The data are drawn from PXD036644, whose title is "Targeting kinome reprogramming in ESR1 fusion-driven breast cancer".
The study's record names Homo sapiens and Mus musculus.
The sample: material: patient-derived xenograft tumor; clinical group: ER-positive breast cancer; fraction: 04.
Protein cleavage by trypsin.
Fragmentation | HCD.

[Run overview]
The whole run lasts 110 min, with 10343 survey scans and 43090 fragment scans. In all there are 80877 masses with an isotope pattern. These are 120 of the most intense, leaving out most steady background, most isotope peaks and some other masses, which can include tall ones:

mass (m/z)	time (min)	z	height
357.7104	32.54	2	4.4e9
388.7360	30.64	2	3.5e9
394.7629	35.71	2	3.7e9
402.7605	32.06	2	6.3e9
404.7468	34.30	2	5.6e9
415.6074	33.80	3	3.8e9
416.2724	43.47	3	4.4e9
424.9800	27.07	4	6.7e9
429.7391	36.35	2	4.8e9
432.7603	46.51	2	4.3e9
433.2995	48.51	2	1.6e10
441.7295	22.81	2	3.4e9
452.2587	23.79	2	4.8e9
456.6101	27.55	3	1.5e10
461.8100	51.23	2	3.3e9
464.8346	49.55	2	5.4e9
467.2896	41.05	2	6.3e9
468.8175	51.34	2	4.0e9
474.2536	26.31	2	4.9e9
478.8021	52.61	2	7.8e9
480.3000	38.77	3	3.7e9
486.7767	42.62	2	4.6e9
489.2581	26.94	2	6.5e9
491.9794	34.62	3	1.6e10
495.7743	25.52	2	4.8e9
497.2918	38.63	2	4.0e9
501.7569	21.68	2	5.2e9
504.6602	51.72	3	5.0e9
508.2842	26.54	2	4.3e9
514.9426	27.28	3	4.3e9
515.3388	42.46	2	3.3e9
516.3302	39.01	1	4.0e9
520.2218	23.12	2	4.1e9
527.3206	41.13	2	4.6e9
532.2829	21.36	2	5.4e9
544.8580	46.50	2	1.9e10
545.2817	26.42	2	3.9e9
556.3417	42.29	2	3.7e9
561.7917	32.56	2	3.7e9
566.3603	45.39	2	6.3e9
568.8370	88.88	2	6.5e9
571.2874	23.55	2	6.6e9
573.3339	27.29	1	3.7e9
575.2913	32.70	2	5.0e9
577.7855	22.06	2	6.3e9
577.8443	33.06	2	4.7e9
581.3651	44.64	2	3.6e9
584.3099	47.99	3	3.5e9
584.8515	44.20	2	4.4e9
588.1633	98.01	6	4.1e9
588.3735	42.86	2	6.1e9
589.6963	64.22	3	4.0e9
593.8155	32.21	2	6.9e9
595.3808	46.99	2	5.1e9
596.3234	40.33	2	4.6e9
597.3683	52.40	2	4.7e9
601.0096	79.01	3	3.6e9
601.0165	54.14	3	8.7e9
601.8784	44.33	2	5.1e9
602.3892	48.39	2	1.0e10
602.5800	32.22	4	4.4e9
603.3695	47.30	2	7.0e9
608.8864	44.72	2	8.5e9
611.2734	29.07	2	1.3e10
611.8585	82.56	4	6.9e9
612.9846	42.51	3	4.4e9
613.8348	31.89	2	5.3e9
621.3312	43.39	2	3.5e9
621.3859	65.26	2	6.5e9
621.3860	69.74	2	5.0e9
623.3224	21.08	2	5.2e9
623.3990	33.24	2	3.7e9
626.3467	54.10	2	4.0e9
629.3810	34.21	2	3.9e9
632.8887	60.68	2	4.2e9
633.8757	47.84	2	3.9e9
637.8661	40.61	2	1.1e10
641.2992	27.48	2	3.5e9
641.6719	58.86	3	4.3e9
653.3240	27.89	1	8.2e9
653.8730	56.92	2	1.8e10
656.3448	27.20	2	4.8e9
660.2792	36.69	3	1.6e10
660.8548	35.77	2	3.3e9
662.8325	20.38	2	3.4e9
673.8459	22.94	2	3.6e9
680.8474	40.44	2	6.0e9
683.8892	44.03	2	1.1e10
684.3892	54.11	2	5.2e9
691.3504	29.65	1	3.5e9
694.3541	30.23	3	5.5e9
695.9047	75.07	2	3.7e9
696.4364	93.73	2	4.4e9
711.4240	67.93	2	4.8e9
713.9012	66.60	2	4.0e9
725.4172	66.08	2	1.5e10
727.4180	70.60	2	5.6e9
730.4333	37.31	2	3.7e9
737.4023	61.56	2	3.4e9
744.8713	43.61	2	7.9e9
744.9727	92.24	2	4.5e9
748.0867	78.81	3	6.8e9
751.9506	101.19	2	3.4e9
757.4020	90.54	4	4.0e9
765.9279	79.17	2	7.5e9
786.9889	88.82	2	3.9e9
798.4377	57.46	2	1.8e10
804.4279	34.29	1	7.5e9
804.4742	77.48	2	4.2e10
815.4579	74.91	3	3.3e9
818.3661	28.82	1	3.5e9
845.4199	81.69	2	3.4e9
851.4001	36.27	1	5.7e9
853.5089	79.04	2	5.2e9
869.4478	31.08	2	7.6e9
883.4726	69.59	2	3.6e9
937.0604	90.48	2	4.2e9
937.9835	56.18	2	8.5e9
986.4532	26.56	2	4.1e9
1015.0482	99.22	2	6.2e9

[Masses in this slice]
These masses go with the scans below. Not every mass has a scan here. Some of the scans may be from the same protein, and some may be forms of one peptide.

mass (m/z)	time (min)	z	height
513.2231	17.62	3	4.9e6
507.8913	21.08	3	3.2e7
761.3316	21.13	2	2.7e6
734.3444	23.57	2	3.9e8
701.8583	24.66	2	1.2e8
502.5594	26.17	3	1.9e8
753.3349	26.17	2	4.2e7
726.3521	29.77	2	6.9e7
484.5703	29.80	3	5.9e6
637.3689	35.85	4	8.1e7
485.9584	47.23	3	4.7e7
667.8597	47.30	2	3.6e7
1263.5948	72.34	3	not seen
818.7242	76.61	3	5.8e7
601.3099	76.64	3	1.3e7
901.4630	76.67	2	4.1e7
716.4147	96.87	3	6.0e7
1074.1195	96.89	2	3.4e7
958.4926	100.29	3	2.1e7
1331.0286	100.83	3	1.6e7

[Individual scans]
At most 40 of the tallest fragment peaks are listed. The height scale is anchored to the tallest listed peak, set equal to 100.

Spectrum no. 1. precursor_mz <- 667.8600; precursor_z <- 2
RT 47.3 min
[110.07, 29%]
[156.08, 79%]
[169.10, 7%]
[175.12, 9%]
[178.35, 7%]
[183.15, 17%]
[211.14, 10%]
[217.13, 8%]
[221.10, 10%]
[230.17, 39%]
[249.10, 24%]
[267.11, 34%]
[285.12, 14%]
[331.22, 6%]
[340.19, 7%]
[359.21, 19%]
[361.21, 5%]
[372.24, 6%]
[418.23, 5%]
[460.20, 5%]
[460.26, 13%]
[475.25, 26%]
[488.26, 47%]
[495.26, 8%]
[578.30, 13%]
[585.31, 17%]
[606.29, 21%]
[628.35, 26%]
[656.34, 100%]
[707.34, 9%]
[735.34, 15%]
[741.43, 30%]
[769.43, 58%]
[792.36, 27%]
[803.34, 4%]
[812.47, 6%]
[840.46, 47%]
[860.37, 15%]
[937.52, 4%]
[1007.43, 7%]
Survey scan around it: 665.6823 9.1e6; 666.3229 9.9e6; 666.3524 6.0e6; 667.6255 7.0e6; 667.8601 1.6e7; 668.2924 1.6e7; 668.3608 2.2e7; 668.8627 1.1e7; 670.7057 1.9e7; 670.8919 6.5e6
What it could be:
* [TMT6plex]-EEPAIAPIEH - near certain, 99%
From: U3 small nucleolar RNA-associated protein 14 homolog A (UTP14A, Q9BVJ6, Homo sapiens)
Interpreted peaks: 110.07 [immonium H] | 156.08 [y1] | 169.10 [internal-PA] | 183.15 [internal-PI-CO] | 211.14 [internal-PI] | 230.17 [whole tag] | 267.11 [y2-H2O] | 285.12 [y2] | 331.22 [a1] | 340.19 [internal-PIE] | 359.21 [b1] | 460.26 [a2] | 488.26 [b2] | 495.26 [y4] | 585.31 [b3] | 628.35 [a4] | 656.34 [b4] | 741.43 [a5] | 769.43 [b5] | 812.47 [a6] | 840.46 [b6] | 937.52 [b7]

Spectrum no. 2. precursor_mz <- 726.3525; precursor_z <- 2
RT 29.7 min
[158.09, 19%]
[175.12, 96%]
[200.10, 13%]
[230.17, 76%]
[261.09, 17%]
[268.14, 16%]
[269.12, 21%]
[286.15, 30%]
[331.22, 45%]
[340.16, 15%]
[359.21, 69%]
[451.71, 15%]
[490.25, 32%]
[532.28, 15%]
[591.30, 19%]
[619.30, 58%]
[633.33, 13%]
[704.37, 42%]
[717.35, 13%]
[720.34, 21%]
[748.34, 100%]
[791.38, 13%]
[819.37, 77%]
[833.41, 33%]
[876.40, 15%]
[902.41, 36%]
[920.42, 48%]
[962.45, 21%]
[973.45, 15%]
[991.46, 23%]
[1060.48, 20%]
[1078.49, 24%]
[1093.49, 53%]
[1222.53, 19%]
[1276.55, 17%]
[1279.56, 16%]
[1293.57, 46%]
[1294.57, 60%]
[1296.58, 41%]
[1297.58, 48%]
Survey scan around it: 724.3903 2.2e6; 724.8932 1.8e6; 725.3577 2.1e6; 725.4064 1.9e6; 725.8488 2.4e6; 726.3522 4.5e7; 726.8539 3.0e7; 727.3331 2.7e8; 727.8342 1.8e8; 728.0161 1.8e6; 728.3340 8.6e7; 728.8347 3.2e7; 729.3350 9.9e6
What it could be:
* [TMT6plex]-EMEEATASAQR - near certain, 99%
From: Vacuolar protein sorting-associated protein 18 homolog (VPS18, Q9P253, Homo sapiens)
Interpreted peaks: 158.09 [y1-NH3] | 175.12 [y1] | 200.10 [internal-AQ] | 230.17 [whole tag] | 261.09 [internal-ME] | 286.15 [y2-NH3] | 331.22 [a1] | 359.21 [b1] | 490.25 [b2] | 532.28 [y5] | 591.30 [a3] | 619.30 [b3] | 633.33 [y6] | 704.37 [y7] | 717.35 [precursor-H2O^2] | 720.34 [a4] | 748.34 [b4] | 791.38 [a5] | 819.37 [b5] | 833.41 [y8] | 902.41 [b6-H2O] | 920.42 [b6] | 962.45 [y9] | 973.45 [b7-H2O] | 991.46 [b7] | 1060.48 [b8-H2O] | 1078.49 [b8] | 1093.49 [y10]

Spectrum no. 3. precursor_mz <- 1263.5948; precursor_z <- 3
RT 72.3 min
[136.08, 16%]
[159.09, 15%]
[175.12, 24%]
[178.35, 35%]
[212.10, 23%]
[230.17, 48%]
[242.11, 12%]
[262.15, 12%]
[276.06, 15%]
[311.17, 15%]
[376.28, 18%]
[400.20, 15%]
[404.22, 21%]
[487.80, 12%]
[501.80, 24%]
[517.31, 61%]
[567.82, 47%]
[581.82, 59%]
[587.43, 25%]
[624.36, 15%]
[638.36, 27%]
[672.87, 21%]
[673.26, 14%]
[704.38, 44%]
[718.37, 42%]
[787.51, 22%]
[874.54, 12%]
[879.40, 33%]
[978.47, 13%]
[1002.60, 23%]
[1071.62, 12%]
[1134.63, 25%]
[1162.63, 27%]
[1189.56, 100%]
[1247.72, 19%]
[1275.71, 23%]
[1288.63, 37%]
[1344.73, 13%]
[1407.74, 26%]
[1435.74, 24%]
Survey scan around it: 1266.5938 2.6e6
What it could be:
* [TMT6plex]-K[TMT6plex]AESQC[Carbamidomethyl]LC[Carbamidomethyl]PSGWAGAYC[Carbamidomethyl]DVPNVSC[Carbamidomethyl]DIAASR with an M+1 precursor - near certain, 99%
From: Neurogenic locus notch homolog protein 2 (NOTCH2, Q04721, Homo sapiens)
Interpreted peaks: 136.08 [immonium Y] | 159.09 [immonium W] | 175.12 [y1] | 212.10 [internal-PN] | 230.17 [whole tag] | 242.11 [internal-PSG] | 262.15 [y2] | 276.06 [internal-C[Carbamidomethyl]D] | 311.17 [internal-VPN] | 404.22 [y4] | 501.80 [b5^2] | 517.31 [y5] | 581.82 [b6^2] | 587.43 [b1] | 638.36 [b7^2] | 673.26 [internal-PNVSC[Carbamidomethyl]D] | 718.37 [b8^2] | 787.51 [b3] | 874.54 [b4] | 879.40 [y8] | 978.47 [y9] | 1002.60 [b5] | 1134.63 [a6] | 1162.63 [b6] | 1189.56 [y11] | 1247.72 [a7] | 1275.71 [b7] | 1288.63 [y12] | 1407.74 [a8] | 1435.74 [b8]

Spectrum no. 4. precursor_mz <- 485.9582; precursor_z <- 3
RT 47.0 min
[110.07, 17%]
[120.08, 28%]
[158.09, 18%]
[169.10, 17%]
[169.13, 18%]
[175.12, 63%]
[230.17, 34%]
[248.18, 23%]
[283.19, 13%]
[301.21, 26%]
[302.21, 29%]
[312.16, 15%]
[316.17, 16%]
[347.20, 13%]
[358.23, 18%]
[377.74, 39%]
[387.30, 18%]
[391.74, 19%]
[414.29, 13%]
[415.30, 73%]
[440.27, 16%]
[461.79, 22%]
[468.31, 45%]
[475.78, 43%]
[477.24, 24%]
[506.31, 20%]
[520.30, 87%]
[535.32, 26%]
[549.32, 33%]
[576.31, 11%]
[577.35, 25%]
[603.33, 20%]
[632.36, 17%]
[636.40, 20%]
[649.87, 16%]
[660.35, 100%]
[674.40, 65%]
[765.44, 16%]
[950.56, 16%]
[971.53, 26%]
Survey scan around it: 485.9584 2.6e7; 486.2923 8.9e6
What it could be:
* [TMT6plex]-VRPAEPAFLAR - near certain, 99%
From: Uncharacterized protein KIAA1143 (KIAA1143, Q96AT1, Homo sapiens)
Interpreted peaks: 120.08 [immonium F] | 158.09 [y1-NH3] | 169.10 [internal-PA] | 175.12 [y1] | 230.17 [whole tag] | 283.19 [b3-NH3^2] | 316.17 [internal-PAF] | 391.74 [b5^2] | 440.27 [b6^2] | 468.31 [b2-NH3] | 475.78 [b7^2] | 506.31 [y4] | 549.32 [b8^2] | 577.35 [y5] | 636.40 [b4-NH3] | 674.40 [y6] | 765.44 [b5-NH3] | 950.56 [b7] | 971.53 [y9]

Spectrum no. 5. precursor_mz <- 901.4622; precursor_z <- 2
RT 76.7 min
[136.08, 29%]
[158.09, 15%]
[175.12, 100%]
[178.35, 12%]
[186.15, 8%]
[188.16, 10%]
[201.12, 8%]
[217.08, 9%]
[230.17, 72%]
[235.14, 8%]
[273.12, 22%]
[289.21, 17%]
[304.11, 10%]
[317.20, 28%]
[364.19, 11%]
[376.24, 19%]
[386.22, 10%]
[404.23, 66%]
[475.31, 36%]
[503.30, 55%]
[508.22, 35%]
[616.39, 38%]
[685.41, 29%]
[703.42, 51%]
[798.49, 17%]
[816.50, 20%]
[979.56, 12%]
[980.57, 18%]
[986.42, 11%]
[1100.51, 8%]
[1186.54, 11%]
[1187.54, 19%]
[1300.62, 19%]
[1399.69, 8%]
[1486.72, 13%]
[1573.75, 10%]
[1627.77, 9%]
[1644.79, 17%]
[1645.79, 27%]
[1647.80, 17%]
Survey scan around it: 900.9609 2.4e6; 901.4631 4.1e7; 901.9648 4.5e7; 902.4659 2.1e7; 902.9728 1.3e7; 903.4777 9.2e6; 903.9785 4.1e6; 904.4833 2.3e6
What it could be:
* [TMT6plex]-SSVISIYVSESMDR - near certain, 99%
From: Desmoglein-2 (DSG2, Q14126, Homo sapiens)
Interpreted peaks: 136.08 [immonium Y] | 158.09 [y1-NH3] | 175.12 [y1] | 201.12 [internal-IS] | 217.08 [internal-SE] | 230.17 [whole tag] | 273.12 [y2-NH3] | 289.21 [a1] | 304.11 [internal-SES] | 317.20 [b1] | 364.19 [internal-SIY] | 376.24 [a2] | 386.22 [b2-H2O] | 404.23 [b2] | 475.31 [a3] | 503.30 [b3] | 508.22 [y4] | 616.39 [b4] | 685.41 [b5-H2O] | 703.42 [b5] | 798.49 [b6-H2O] | 816.50 [b6] | 979.56 [b7] | 986.42 [y8] | 1186.54 [y10]

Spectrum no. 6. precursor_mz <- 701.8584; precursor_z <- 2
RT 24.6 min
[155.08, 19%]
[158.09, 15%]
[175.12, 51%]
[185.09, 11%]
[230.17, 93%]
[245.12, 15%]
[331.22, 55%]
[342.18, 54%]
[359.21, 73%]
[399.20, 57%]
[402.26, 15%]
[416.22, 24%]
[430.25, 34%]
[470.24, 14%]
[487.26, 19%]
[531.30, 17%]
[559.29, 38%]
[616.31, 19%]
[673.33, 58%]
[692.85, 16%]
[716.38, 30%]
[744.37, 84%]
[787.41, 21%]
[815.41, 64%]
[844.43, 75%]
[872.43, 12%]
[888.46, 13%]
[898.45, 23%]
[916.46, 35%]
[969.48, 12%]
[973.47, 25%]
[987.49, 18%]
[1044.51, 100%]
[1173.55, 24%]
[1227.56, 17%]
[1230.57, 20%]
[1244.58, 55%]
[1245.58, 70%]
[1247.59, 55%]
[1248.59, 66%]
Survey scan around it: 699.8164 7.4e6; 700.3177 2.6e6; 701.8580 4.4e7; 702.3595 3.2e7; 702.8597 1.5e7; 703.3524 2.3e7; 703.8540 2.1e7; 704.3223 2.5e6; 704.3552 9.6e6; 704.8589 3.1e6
What it could be:
* [TMT6plex]-EAEGGAATAGPSR - near certain, 99%
From: Vacuolar protein sorting-associated protein 18 homolog (VPS18, Q9P253, Homo sapiens)
Interpreted peaks: 155.08 [internal-GP] | 158.09 [y1-NH3] | 175.12 [y1] | 185.09 [internal-PS] | 230.17 [whole tag] | 245.12 [y2-NH3] | 331.22 [a1] | 342.18 [y3-NH3] | 359.21 [b1] | 399.20 [y4-NH3] | 402.26 [a2] | 416.22 [y4] | 430.25 [b2] | 470.24 [y5-NH3] | 487.26 [y5] | 531.30 [a3] | 559.29 [b3] | 616.31 [b4] | 673.33 [b5] | 692.85 [precursor-H2O^2] | 716.38 [a6] | 744.37 [b6] | 787.41 [y9] | 815.41 [b7] | 844.43 [y10] | 888.46 [a8] | 898.45 [b8-H2O] | 916.46 [b8] | 969.48 [b9-H2O] | 973.47 [y11] | 987.49 [b9] | 1044.51 [b10]

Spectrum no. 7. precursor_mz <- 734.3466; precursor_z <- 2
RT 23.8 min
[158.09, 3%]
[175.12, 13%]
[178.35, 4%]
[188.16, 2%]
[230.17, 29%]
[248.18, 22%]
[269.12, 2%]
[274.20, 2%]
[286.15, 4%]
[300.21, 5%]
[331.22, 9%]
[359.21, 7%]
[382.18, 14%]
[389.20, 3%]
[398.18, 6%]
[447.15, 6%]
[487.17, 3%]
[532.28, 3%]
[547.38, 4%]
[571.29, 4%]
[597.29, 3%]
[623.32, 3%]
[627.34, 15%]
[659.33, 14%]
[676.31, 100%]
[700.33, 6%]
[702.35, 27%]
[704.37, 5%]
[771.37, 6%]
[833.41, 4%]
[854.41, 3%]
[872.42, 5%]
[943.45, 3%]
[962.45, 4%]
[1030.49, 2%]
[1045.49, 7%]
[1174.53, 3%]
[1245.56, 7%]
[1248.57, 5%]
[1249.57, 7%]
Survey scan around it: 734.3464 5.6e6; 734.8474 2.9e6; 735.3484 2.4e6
Relative to scan 2, the neutral mass is about 15.99 Da heavier. Recurring here: that scan's b1, y1, y5, y7, y8 and y9.
What it could be:
* [TMT6plex]-EM[Oxidation]EEATASAQR - very likely, 90%
From: Vacuolar protein sorting-associated protein 18 homolog (VPS18, Q9P253, Homo sapiens)
Interpreted peaks: 158.09 [y1-NH3] | 175.12 [y1] | 230.17 [whole tag] | 286.15 [y2-NH3] | 331.22 [a1] | 359.21 [b1] | 532.28 [y5] | 571.29 [b3-CH4SO] | 700.33 [b4-CH4SO] | 702.35 [precursor-CH4SO^2] | 704.37 [y7] | 771.37 [b5-CH4SO] | 833.41 [y8] | 872.42 [b6-CH4SO] | 943.45 [b7-CH4SO] | 962.45 [y9] | 1030.49 [b8-CH4SO] | 1045.49 [y10-CH4SO]

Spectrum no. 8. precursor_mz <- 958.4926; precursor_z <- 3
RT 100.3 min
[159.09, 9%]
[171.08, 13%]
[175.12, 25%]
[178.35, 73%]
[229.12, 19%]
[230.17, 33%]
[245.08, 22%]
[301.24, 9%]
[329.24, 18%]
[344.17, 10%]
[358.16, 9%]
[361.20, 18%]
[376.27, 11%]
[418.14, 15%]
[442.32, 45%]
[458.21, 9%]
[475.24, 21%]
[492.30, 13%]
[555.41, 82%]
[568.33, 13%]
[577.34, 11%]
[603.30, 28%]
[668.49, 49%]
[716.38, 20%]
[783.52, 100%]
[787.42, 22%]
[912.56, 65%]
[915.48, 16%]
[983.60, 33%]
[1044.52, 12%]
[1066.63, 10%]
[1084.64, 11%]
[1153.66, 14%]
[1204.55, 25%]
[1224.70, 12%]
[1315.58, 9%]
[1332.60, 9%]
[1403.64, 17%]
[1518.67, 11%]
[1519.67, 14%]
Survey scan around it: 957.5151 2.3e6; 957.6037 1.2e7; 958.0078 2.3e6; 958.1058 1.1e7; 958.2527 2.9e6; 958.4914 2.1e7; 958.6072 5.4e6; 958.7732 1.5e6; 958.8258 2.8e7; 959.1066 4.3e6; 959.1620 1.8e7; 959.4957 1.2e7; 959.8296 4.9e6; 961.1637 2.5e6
What it could be:
* [TMT6plex]-VLILDEATSALDAQC[Carbamidomethyl]EQALQNWR - near certain, 99%
From: Antigen peptide transporter 2 (Tap2, P36371, Mus musculus)
Interpreted peaks: 159.09 [immonium W] | 175.12 [y1] | 229.12 [internal-LD] | 230.17 [whole tag] | 245.08 [internal-DE] | 301.24 [a1] | 329.24 [b1] | 344.17 [y2-NH3] | 358.16 [internal-LDE] | 361.20 [y2] | 418.14 [internal-QC[Carbamidomethyl]E] | 442.32 [b2] | 458.21 [y3-NH3] | 475.24 [y3] | 555.41 [b3] | 603.30 [y4] | 668.49 [b4] | 716.38 [y5] | 783.52 [b5] | 787.42 [y6] | 912.56 [b6] | 915.48 [y7] | 983.60 [b7] | 1044.52 [y8] | 1066.63 [b8-H2O] | 1084.64 [b8] | 1153.66 [b9-H2O] | 1204.55 [y9] | 1224.70 [b10-H2O] | 1315.58 [y10-NH3] | 1332.60 [y10] | 1403.64 [y11] | 1518.67 [y12] | 1519.67 [y12 13C]

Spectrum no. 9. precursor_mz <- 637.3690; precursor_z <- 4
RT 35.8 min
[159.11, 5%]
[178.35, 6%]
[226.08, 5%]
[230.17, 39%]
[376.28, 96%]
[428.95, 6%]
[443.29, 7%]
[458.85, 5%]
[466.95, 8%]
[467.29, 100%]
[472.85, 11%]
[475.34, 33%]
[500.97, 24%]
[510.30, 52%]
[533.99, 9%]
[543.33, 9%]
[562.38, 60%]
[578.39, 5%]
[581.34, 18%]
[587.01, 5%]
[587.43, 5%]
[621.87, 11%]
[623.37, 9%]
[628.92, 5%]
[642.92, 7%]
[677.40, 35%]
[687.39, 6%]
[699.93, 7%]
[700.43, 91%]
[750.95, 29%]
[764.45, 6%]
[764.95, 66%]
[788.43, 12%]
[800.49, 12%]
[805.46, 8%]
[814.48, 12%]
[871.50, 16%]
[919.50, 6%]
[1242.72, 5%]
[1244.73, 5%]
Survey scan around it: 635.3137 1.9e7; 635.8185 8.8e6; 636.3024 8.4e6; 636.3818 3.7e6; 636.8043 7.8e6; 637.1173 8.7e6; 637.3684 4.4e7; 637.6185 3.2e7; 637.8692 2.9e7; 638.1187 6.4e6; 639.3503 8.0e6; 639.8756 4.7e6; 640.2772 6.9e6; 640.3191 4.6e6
What it could be:
* [TMT6plex]-K[TMT6plex]K[TMT6plex]PNEDEVNQDSVK[TMT6plex] - near certain, 99%
From: Uncharacterized protein KIAA1143 (KIAA1143, Q96AT1, Homo sapiens)
Interpreted peaks: 230.17 [whole tag] | 376.28 [y1] | 428.95 [b5^3] | 467.29 [b6^3] | 472.85 [b2^2] | 475.34 [y2] | 510.30 [b7^3] | 543.33 [b8^3] | 562.38 [y3] | 578.39 [b4^2] | 581.34 [b9^3] | 587.43 [b1] | 642.92 [b5^2] | 677.40 [y4] | 700.43 [b6^2] | 764.95 [b7^2] | 788.43 [y5-NH3] | 805.46 [y5] | 814.48 [b8^2] | 871.50 [b9^2] | 919.50 [y6]

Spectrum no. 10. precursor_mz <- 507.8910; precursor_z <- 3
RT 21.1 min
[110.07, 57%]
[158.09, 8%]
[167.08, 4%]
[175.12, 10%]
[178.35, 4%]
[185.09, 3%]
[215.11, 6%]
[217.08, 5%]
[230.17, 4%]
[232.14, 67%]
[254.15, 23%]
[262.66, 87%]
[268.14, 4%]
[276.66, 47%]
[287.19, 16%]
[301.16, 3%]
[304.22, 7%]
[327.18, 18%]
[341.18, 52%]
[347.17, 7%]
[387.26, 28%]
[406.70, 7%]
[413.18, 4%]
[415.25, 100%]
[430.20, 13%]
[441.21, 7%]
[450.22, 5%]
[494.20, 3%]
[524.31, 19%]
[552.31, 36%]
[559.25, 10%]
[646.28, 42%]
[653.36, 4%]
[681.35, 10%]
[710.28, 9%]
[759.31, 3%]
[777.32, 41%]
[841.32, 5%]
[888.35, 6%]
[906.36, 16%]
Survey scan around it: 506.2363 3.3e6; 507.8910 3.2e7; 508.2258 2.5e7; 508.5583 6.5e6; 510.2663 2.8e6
What it could be:
* [TMT6plex]-GQHEMSEM[Oxidation]DGR - near certain, 99%
From: Desmoglein-2 (DSG2, Q14126, Homo sapiens)
Interpreted peaks: 110.07 [immonium H] | 158.09 [y1-NH3] | 175.12 [y1] | 215.11 [y2-NH3] | 217.08 [internal-SE] | 230.17 [whole tag] | 232.14 [y2] | 268.14 [b3-NH3^2] | 276.66 [b3^2] | 287.19 [b1] | 341.18 [b4^2] | 347.17 [y3] | 387.26 [a2] | 406.70 [b5^2] | 415.25 [b2] | 430.20 [y4-CH4SO] | 441.21 [b6-H2O^2] | 450.22 [b6^2] | 494.20 [y4] | 524.31 [a3] | 552.31 [b3] | 559.25 [y5-CH4SO] | 646.28 [y6-CH4SO] | 653.36 [a4] | 681.35 [b4] | 710.28 [y6] | 777.32 [y7-CH4SO] | 841.32 [y7] | 906.36 [y8-CH4SO]

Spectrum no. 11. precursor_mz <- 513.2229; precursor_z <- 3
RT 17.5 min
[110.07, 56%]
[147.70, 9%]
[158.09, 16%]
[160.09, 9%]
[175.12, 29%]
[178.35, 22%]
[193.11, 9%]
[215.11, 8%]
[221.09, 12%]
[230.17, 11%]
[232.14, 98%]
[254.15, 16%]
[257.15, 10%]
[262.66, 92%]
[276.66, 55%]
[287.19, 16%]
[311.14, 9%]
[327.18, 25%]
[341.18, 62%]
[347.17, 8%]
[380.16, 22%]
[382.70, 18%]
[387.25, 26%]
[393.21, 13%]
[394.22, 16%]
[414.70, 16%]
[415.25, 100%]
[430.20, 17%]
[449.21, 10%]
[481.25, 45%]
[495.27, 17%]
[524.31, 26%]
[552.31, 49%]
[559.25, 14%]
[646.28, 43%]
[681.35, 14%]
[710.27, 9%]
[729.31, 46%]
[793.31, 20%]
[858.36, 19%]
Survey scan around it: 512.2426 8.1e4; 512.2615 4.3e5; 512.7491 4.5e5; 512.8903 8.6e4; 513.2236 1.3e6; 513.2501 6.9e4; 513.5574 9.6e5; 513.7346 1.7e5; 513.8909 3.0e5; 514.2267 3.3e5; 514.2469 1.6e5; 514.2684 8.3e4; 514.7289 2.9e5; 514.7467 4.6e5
Against scan 10, the neutral mass is about 16.00 Da heavier. The peaks in common include scan 10's b3, b3^2, b4, b4^2, y1, y2, y3 and y6. Shifted by that mass, divided by the ion's charge: that scan's b5^2 to 414.70.
What it could be:
* [TMT6plex]-GQHEM[Oxidation]SEM[Oxidation]DGR - near certain, 99%
From: Desmoglein-2 (DSG2, Q14126, Homo sapiens)
Interpreted peaks: 110.07 [immonium H] | 158.09 [y1-NH3] | 175.12 [y1] | 215.11 [y2-NH3] | 230.17 [whole tag] | 232.14 [y2] | 276.66 [b3^2] | 287.19 [b1] | 341.18 [b4^2] | 347.17 [y3] | 387.25 [a2] | 414.70 [b5^2] | 415.25 [b2] | 430.20 [y4-CH4SO] | 449.21 [b6-H2O^2] | 524.31 [a3] | 552.31 [b3] | 559.25 [y5-CH4SO] | 646.28 [y6-CH4SO] | 681.35 [b4] | 710.27 [y6] | 793.31 [y7-CH4SO]

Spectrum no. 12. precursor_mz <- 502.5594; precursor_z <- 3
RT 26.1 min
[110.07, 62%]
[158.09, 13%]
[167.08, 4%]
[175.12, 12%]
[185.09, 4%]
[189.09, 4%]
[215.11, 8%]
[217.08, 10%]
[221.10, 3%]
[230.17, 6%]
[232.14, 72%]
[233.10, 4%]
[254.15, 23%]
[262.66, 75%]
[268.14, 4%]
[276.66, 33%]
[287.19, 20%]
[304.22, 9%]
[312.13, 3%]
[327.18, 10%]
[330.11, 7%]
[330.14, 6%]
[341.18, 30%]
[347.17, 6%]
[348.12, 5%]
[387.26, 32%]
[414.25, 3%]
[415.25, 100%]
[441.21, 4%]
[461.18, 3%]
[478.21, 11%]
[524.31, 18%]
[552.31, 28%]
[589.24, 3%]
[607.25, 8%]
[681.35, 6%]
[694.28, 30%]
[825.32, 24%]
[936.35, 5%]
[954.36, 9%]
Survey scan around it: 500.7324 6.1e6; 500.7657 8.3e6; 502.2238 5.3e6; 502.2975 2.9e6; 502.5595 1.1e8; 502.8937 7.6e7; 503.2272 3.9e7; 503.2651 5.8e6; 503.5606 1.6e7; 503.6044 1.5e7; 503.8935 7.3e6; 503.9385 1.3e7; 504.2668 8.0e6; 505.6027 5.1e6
Relative to scan 10, the neutral mass is about 15.99 Da lighter. The peaks in common include that scan's b2, b3, b3^2, b4, b4^2, y1, y2 and y3. Moved by the same mass: scan 10's y4 to 478.21, y6 to 694.28, y7 to 825.32.
What it could be:
* [TMT6plex]-GQHEMSEMDGR - near certain, 99%
From: Desmoglein-2 (DSG2, Q14126, Homo sapiens)
Interpreted peaks: 110.07 [immonium H] | 158.09 [y1-NH3] | 175.12 [y1] | 189.09 [internal-SE-CO] | 215.11 [y2-NH3] | 217.08 [internal-SE] | 230.17 [whole tag] | 232.14 [y2] | 268.14 [b3-NH3^2] | 276.66 [b3^2] | 287.19 [b1] | 330.11 [internal-EMS-H2O] | 330.14 [y3-NH3] | 341.18 [b4^2] | 347.17 [y3] | 348.12 [internal-EMS] | 387.26 [a2] | 415.25 [b2] | 441.21 [b6-H2O^2] | 461.18 [y4-NH3] | 478.21 [y4] | 524.31 [a3] | 552.31 [b3] | 589.24 [y5-H2O] | 607.25 [y5] | 681.35 [b4] | 694.28 [y6] | 825.32 [y7] | 936.35 [y8-H2O] | 954.36 [y8]

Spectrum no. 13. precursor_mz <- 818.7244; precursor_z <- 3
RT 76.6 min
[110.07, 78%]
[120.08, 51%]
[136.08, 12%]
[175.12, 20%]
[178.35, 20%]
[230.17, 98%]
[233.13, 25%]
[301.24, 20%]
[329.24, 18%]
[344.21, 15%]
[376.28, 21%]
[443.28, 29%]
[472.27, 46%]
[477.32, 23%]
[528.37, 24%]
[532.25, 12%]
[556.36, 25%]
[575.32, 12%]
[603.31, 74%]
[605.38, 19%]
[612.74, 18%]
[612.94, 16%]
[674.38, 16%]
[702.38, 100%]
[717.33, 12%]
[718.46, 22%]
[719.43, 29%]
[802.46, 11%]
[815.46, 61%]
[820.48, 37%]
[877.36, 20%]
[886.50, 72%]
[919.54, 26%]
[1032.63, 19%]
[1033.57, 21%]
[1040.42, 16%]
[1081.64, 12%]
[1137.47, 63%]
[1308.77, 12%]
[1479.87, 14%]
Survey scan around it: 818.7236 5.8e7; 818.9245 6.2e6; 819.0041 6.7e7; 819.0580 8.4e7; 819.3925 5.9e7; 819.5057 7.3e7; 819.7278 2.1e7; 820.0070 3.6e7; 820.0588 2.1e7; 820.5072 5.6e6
What it could be:
* [TMT6plex]-NQMVIAFFHPYC[Carbamidomethyl]NAGGGGER - near certain, 99%
From: GDP-Man:Man(3)GlcNAc(2)-PP-Dol alpha-1,2-mannosyltransferase (ALG11, Q2TAA5, Homo sapiens)
Interpreted peaks: 110.07 [immonium H] | 120.08 [immonium F] | 136.08 [immonium Y] | 175.12 [y1] | 230.17 [whole tag] | 344.21 [b1] | 472.27 [b2] | 532.25 [y6] | 575.32 [a3] | 603.31 [b3] | 674.38 [a4] | 702.38 [b4] | 717.33 [y8] | 815.46 [b5] | 877.36 [y9] | 886.50 [b6] | 1033.57 [b7] | 1040.42 [y10] | 1137.47 [y11]
Apparently also in the isolation window: [TMT6plex]-VGGIYTVLQTK[TMT6plex], 2+, precursor 819.01. Ions: 376.28 [y1] | 443.28 [b3] | 477.32 [y2] | 556.36 [b4] | 605.38 [y3] | 718.46 [y4] | 719.43 [b5] | 820.48 [b6] | 919.54 [b7] | 1032.63 [b8] | 1081.64 [y7] | 1308.77 [y10]

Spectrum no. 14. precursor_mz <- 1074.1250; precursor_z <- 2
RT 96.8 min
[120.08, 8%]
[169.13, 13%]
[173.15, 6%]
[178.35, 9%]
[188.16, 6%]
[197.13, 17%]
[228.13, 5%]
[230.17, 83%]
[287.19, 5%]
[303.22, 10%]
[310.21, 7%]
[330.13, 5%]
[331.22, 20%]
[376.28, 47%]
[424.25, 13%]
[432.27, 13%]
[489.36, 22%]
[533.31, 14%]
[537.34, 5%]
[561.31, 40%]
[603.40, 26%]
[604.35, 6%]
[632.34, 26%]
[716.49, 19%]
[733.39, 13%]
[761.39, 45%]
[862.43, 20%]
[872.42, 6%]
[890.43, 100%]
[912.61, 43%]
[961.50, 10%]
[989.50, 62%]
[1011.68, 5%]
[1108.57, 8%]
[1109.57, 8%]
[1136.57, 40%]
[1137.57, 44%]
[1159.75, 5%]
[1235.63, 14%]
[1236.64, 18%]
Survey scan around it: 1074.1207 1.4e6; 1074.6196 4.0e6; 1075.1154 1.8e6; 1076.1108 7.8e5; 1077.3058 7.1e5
What it could be:
* [TMT6plex]-TTEAEEVFVPVLNIK[TMT6plex] - very likely, 90%
From: Exopolyphosphatase PRUNE1 (PRUNE1, Q86TP1, Homo sapiens)
Interpreted peaks: 120.08 [immonium F] | 169.13 [internal-VP-CO] | 197.13 [internal-VP] | 228.13 [internal-LN] | 230.17 [whole tag] | 303.22 [a1] | 310.21 [internal-PVL] | 330.13 [internal-EAE] | 331.22 [b1] | 376.28 [y1] | 424.25 [internal-PVLN] | 432.27 [b2] | 489.36 [y2] | 533.31 [a3] | 537.34 [internal-PVLNI] | 561.31 [b3] | 603.40 [y3] | 604.35 [a4] | 632.34 [b4] | 716.49 [y4] | 733.39 [a5] | 761.39 [b5] | 862.43 [a6] | 872.42 [b6-H2O] | 890.43 [b6] | 912.61 [y6] | 961.50 [a7] | 989.50 [b7] | 1011.68 [y7] | 1108.57 [a8] | 1109.57 [a8 13C] | 1136.57 [b8] | 1137.57 [b8 13C] | 1235.63 [b9] | 1236.64 [b9 13C]

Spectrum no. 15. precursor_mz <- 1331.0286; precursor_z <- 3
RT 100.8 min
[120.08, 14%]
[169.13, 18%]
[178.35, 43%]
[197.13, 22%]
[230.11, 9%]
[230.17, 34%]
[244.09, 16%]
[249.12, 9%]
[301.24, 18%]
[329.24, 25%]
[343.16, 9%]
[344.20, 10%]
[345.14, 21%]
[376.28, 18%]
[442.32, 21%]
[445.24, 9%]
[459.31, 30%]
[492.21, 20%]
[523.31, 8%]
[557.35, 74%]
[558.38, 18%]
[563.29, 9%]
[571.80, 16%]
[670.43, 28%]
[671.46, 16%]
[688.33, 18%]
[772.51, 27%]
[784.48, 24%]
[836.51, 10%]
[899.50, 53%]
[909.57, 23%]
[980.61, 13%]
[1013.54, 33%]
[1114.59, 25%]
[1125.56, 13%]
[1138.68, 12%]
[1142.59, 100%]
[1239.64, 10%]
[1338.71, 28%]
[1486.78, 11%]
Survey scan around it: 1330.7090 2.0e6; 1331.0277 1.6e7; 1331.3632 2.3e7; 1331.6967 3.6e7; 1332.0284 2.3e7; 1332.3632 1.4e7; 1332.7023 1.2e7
What it could be:
* [TMT6plex]-VLDINDNEPVFTQDVFVGSVEELSAAHTLVM[Oxidation]K[TMT6plex] - very likely, 90%
From: Desmoglein-2 (DSG2, Q14126, Homo sapiens)
Interpreted peaks: 120.08 [immonium F] | 169.13 [internal-PV-CO] | 197.13 [internal-PV] | 230.11 [internal-TQ] | 230.17 [whole tag] | 244.09 [internal-NE] | 249.12 [internal-FT] | 301.24 [a1] | 329.24 [b1] | 343.16 [internal-DIN] | 344.20 [internal-PVF] | 345.14 [internal-TQD] | 376.28 [y1] | 442.32 [b2] | 445.24 [internal-PVFT] | 459.31 [y2-CH4SO] | 492.21 [internal-FTQD] | 523.31 [y2] | 557.35 [b3] | 558.38 [y3-CH4SO] | 670.43 [b4] | 671.46 [y4-CH4SO] | 688.33 [internal-PVFTQD] | 772.51 [y5-CH4SO] | 784.48 [b5] | 836.51 [y5] | 899.50 [b6] | 909.57 [y6-CH4SO] | 980.61 [y7-CH4SO] | 1013.54 [b7] | 1114.59 [a8] | 1125.56 [b8-NH3] | 1138.68 [y9-CH4SO] | 1142.59 [b8] | 1239.64 [b9] | 1338.71 [b10]

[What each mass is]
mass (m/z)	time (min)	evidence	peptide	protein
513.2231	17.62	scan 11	[TMT6plex]-GQHEM[Oxidation]SEM[Oxidation]DGR	DSG2
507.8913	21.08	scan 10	[TMT6plex]-GQHEMSEM[Oxidation]DGR	DSG2
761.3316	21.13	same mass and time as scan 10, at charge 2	[TMT6plex]-GQHEMSEM[Oxidation]DGR	DSG2
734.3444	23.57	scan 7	[TMT6plex]-EM[Oxidation]EEATASAQR	VPS18
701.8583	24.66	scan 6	[TMT6plex]-EAEGGAATAGPSR	VPS18
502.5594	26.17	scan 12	[TMT6plex]-GQHEMSEMDGR	DSG2
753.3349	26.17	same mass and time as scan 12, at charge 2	[TMT6plex]-GQHEMSEMDGR	DSG2
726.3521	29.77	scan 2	[TMT6plex]-EMEEATASAQR	VPS18
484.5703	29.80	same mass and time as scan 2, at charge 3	[TMT6plex]-EMEEATASAQR	VPS18
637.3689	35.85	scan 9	[TMT6plex]-K[TMT6plex]K[TMT6plex]PNEDEVNQDSVK[TMT6plex]	KIAA1143
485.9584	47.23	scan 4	[TMT6plex]-VRPAEPAFLAR	KIAA1143
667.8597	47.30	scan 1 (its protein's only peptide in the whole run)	[TMT6plex]-EEPAIAPIEH	UTP14A (rests on one peptide)
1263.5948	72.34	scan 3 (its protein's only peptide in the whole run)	[TMT6plex]-K[TMT6plex]AESQC[Carbamidomethyl]LC[Carbamidomethyl]PSGWAGAYC[Carbamidomethyl]DVPNVSC[Carbamidomethyl]DIAASR with an M+1 precursor	NOTCH2 (rests on one peptide)
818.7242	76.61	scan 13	[TMT6plex]-NQMVIAFFHPYC[Carbamidomethyl]NAGGGGER	ALG11
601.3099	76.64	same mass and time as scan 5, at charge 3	[TMT6plex]-SSVISIYVSESMDR	DSG2
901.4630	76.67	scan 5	[TMT6plex]-SSVISIYVSESMDR	DSG2
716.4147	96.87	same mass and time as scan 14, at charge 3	[TMT6plex]-TTEAEEVFVPVLNIK[TMT6plex]	PRUNE1
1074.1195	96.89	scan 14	[TMT6plex]-TTEAEEVFVPVLNIK[TMT6plex]	PRUNE1
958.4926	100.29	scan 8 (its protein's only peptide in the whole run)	[TMT6plex]-VLILDEATSALDAQC[Carbamidomethyl]EQALQNWR	Tap2 (rests on one peptide)
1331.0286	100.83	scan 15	[TMT6plex]-VLDINDNEPVFTQDVFVGSVEELSAAHTLVM[Oxidation]K[TMT6plex]	DSG2

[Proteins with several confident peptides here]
- Scans 2, 6 and 7: 2 peptides of Vacuolar protein sorting-associated protein 18 homolog (VPS18, Q9P253, Homo sapiens). These scans cover residues 822-832 and 917-929 of its 973 residues.
- Scans 4 and 9: 2 peptides of Uncharacterized protein KIAA1143 (KIAA1143, Q96AT1, Homo sapiens). These scans cover residues 10-20 and 119-132 of its 154 residues.
- Scans 5, 10, 11, 12 and 15: 3 peptides of Desmoglein-2 (DSG2, Q14126, Homo sapiens). These scans cover residues 149-180, 390-403 and 707-717 of its 1118 residues.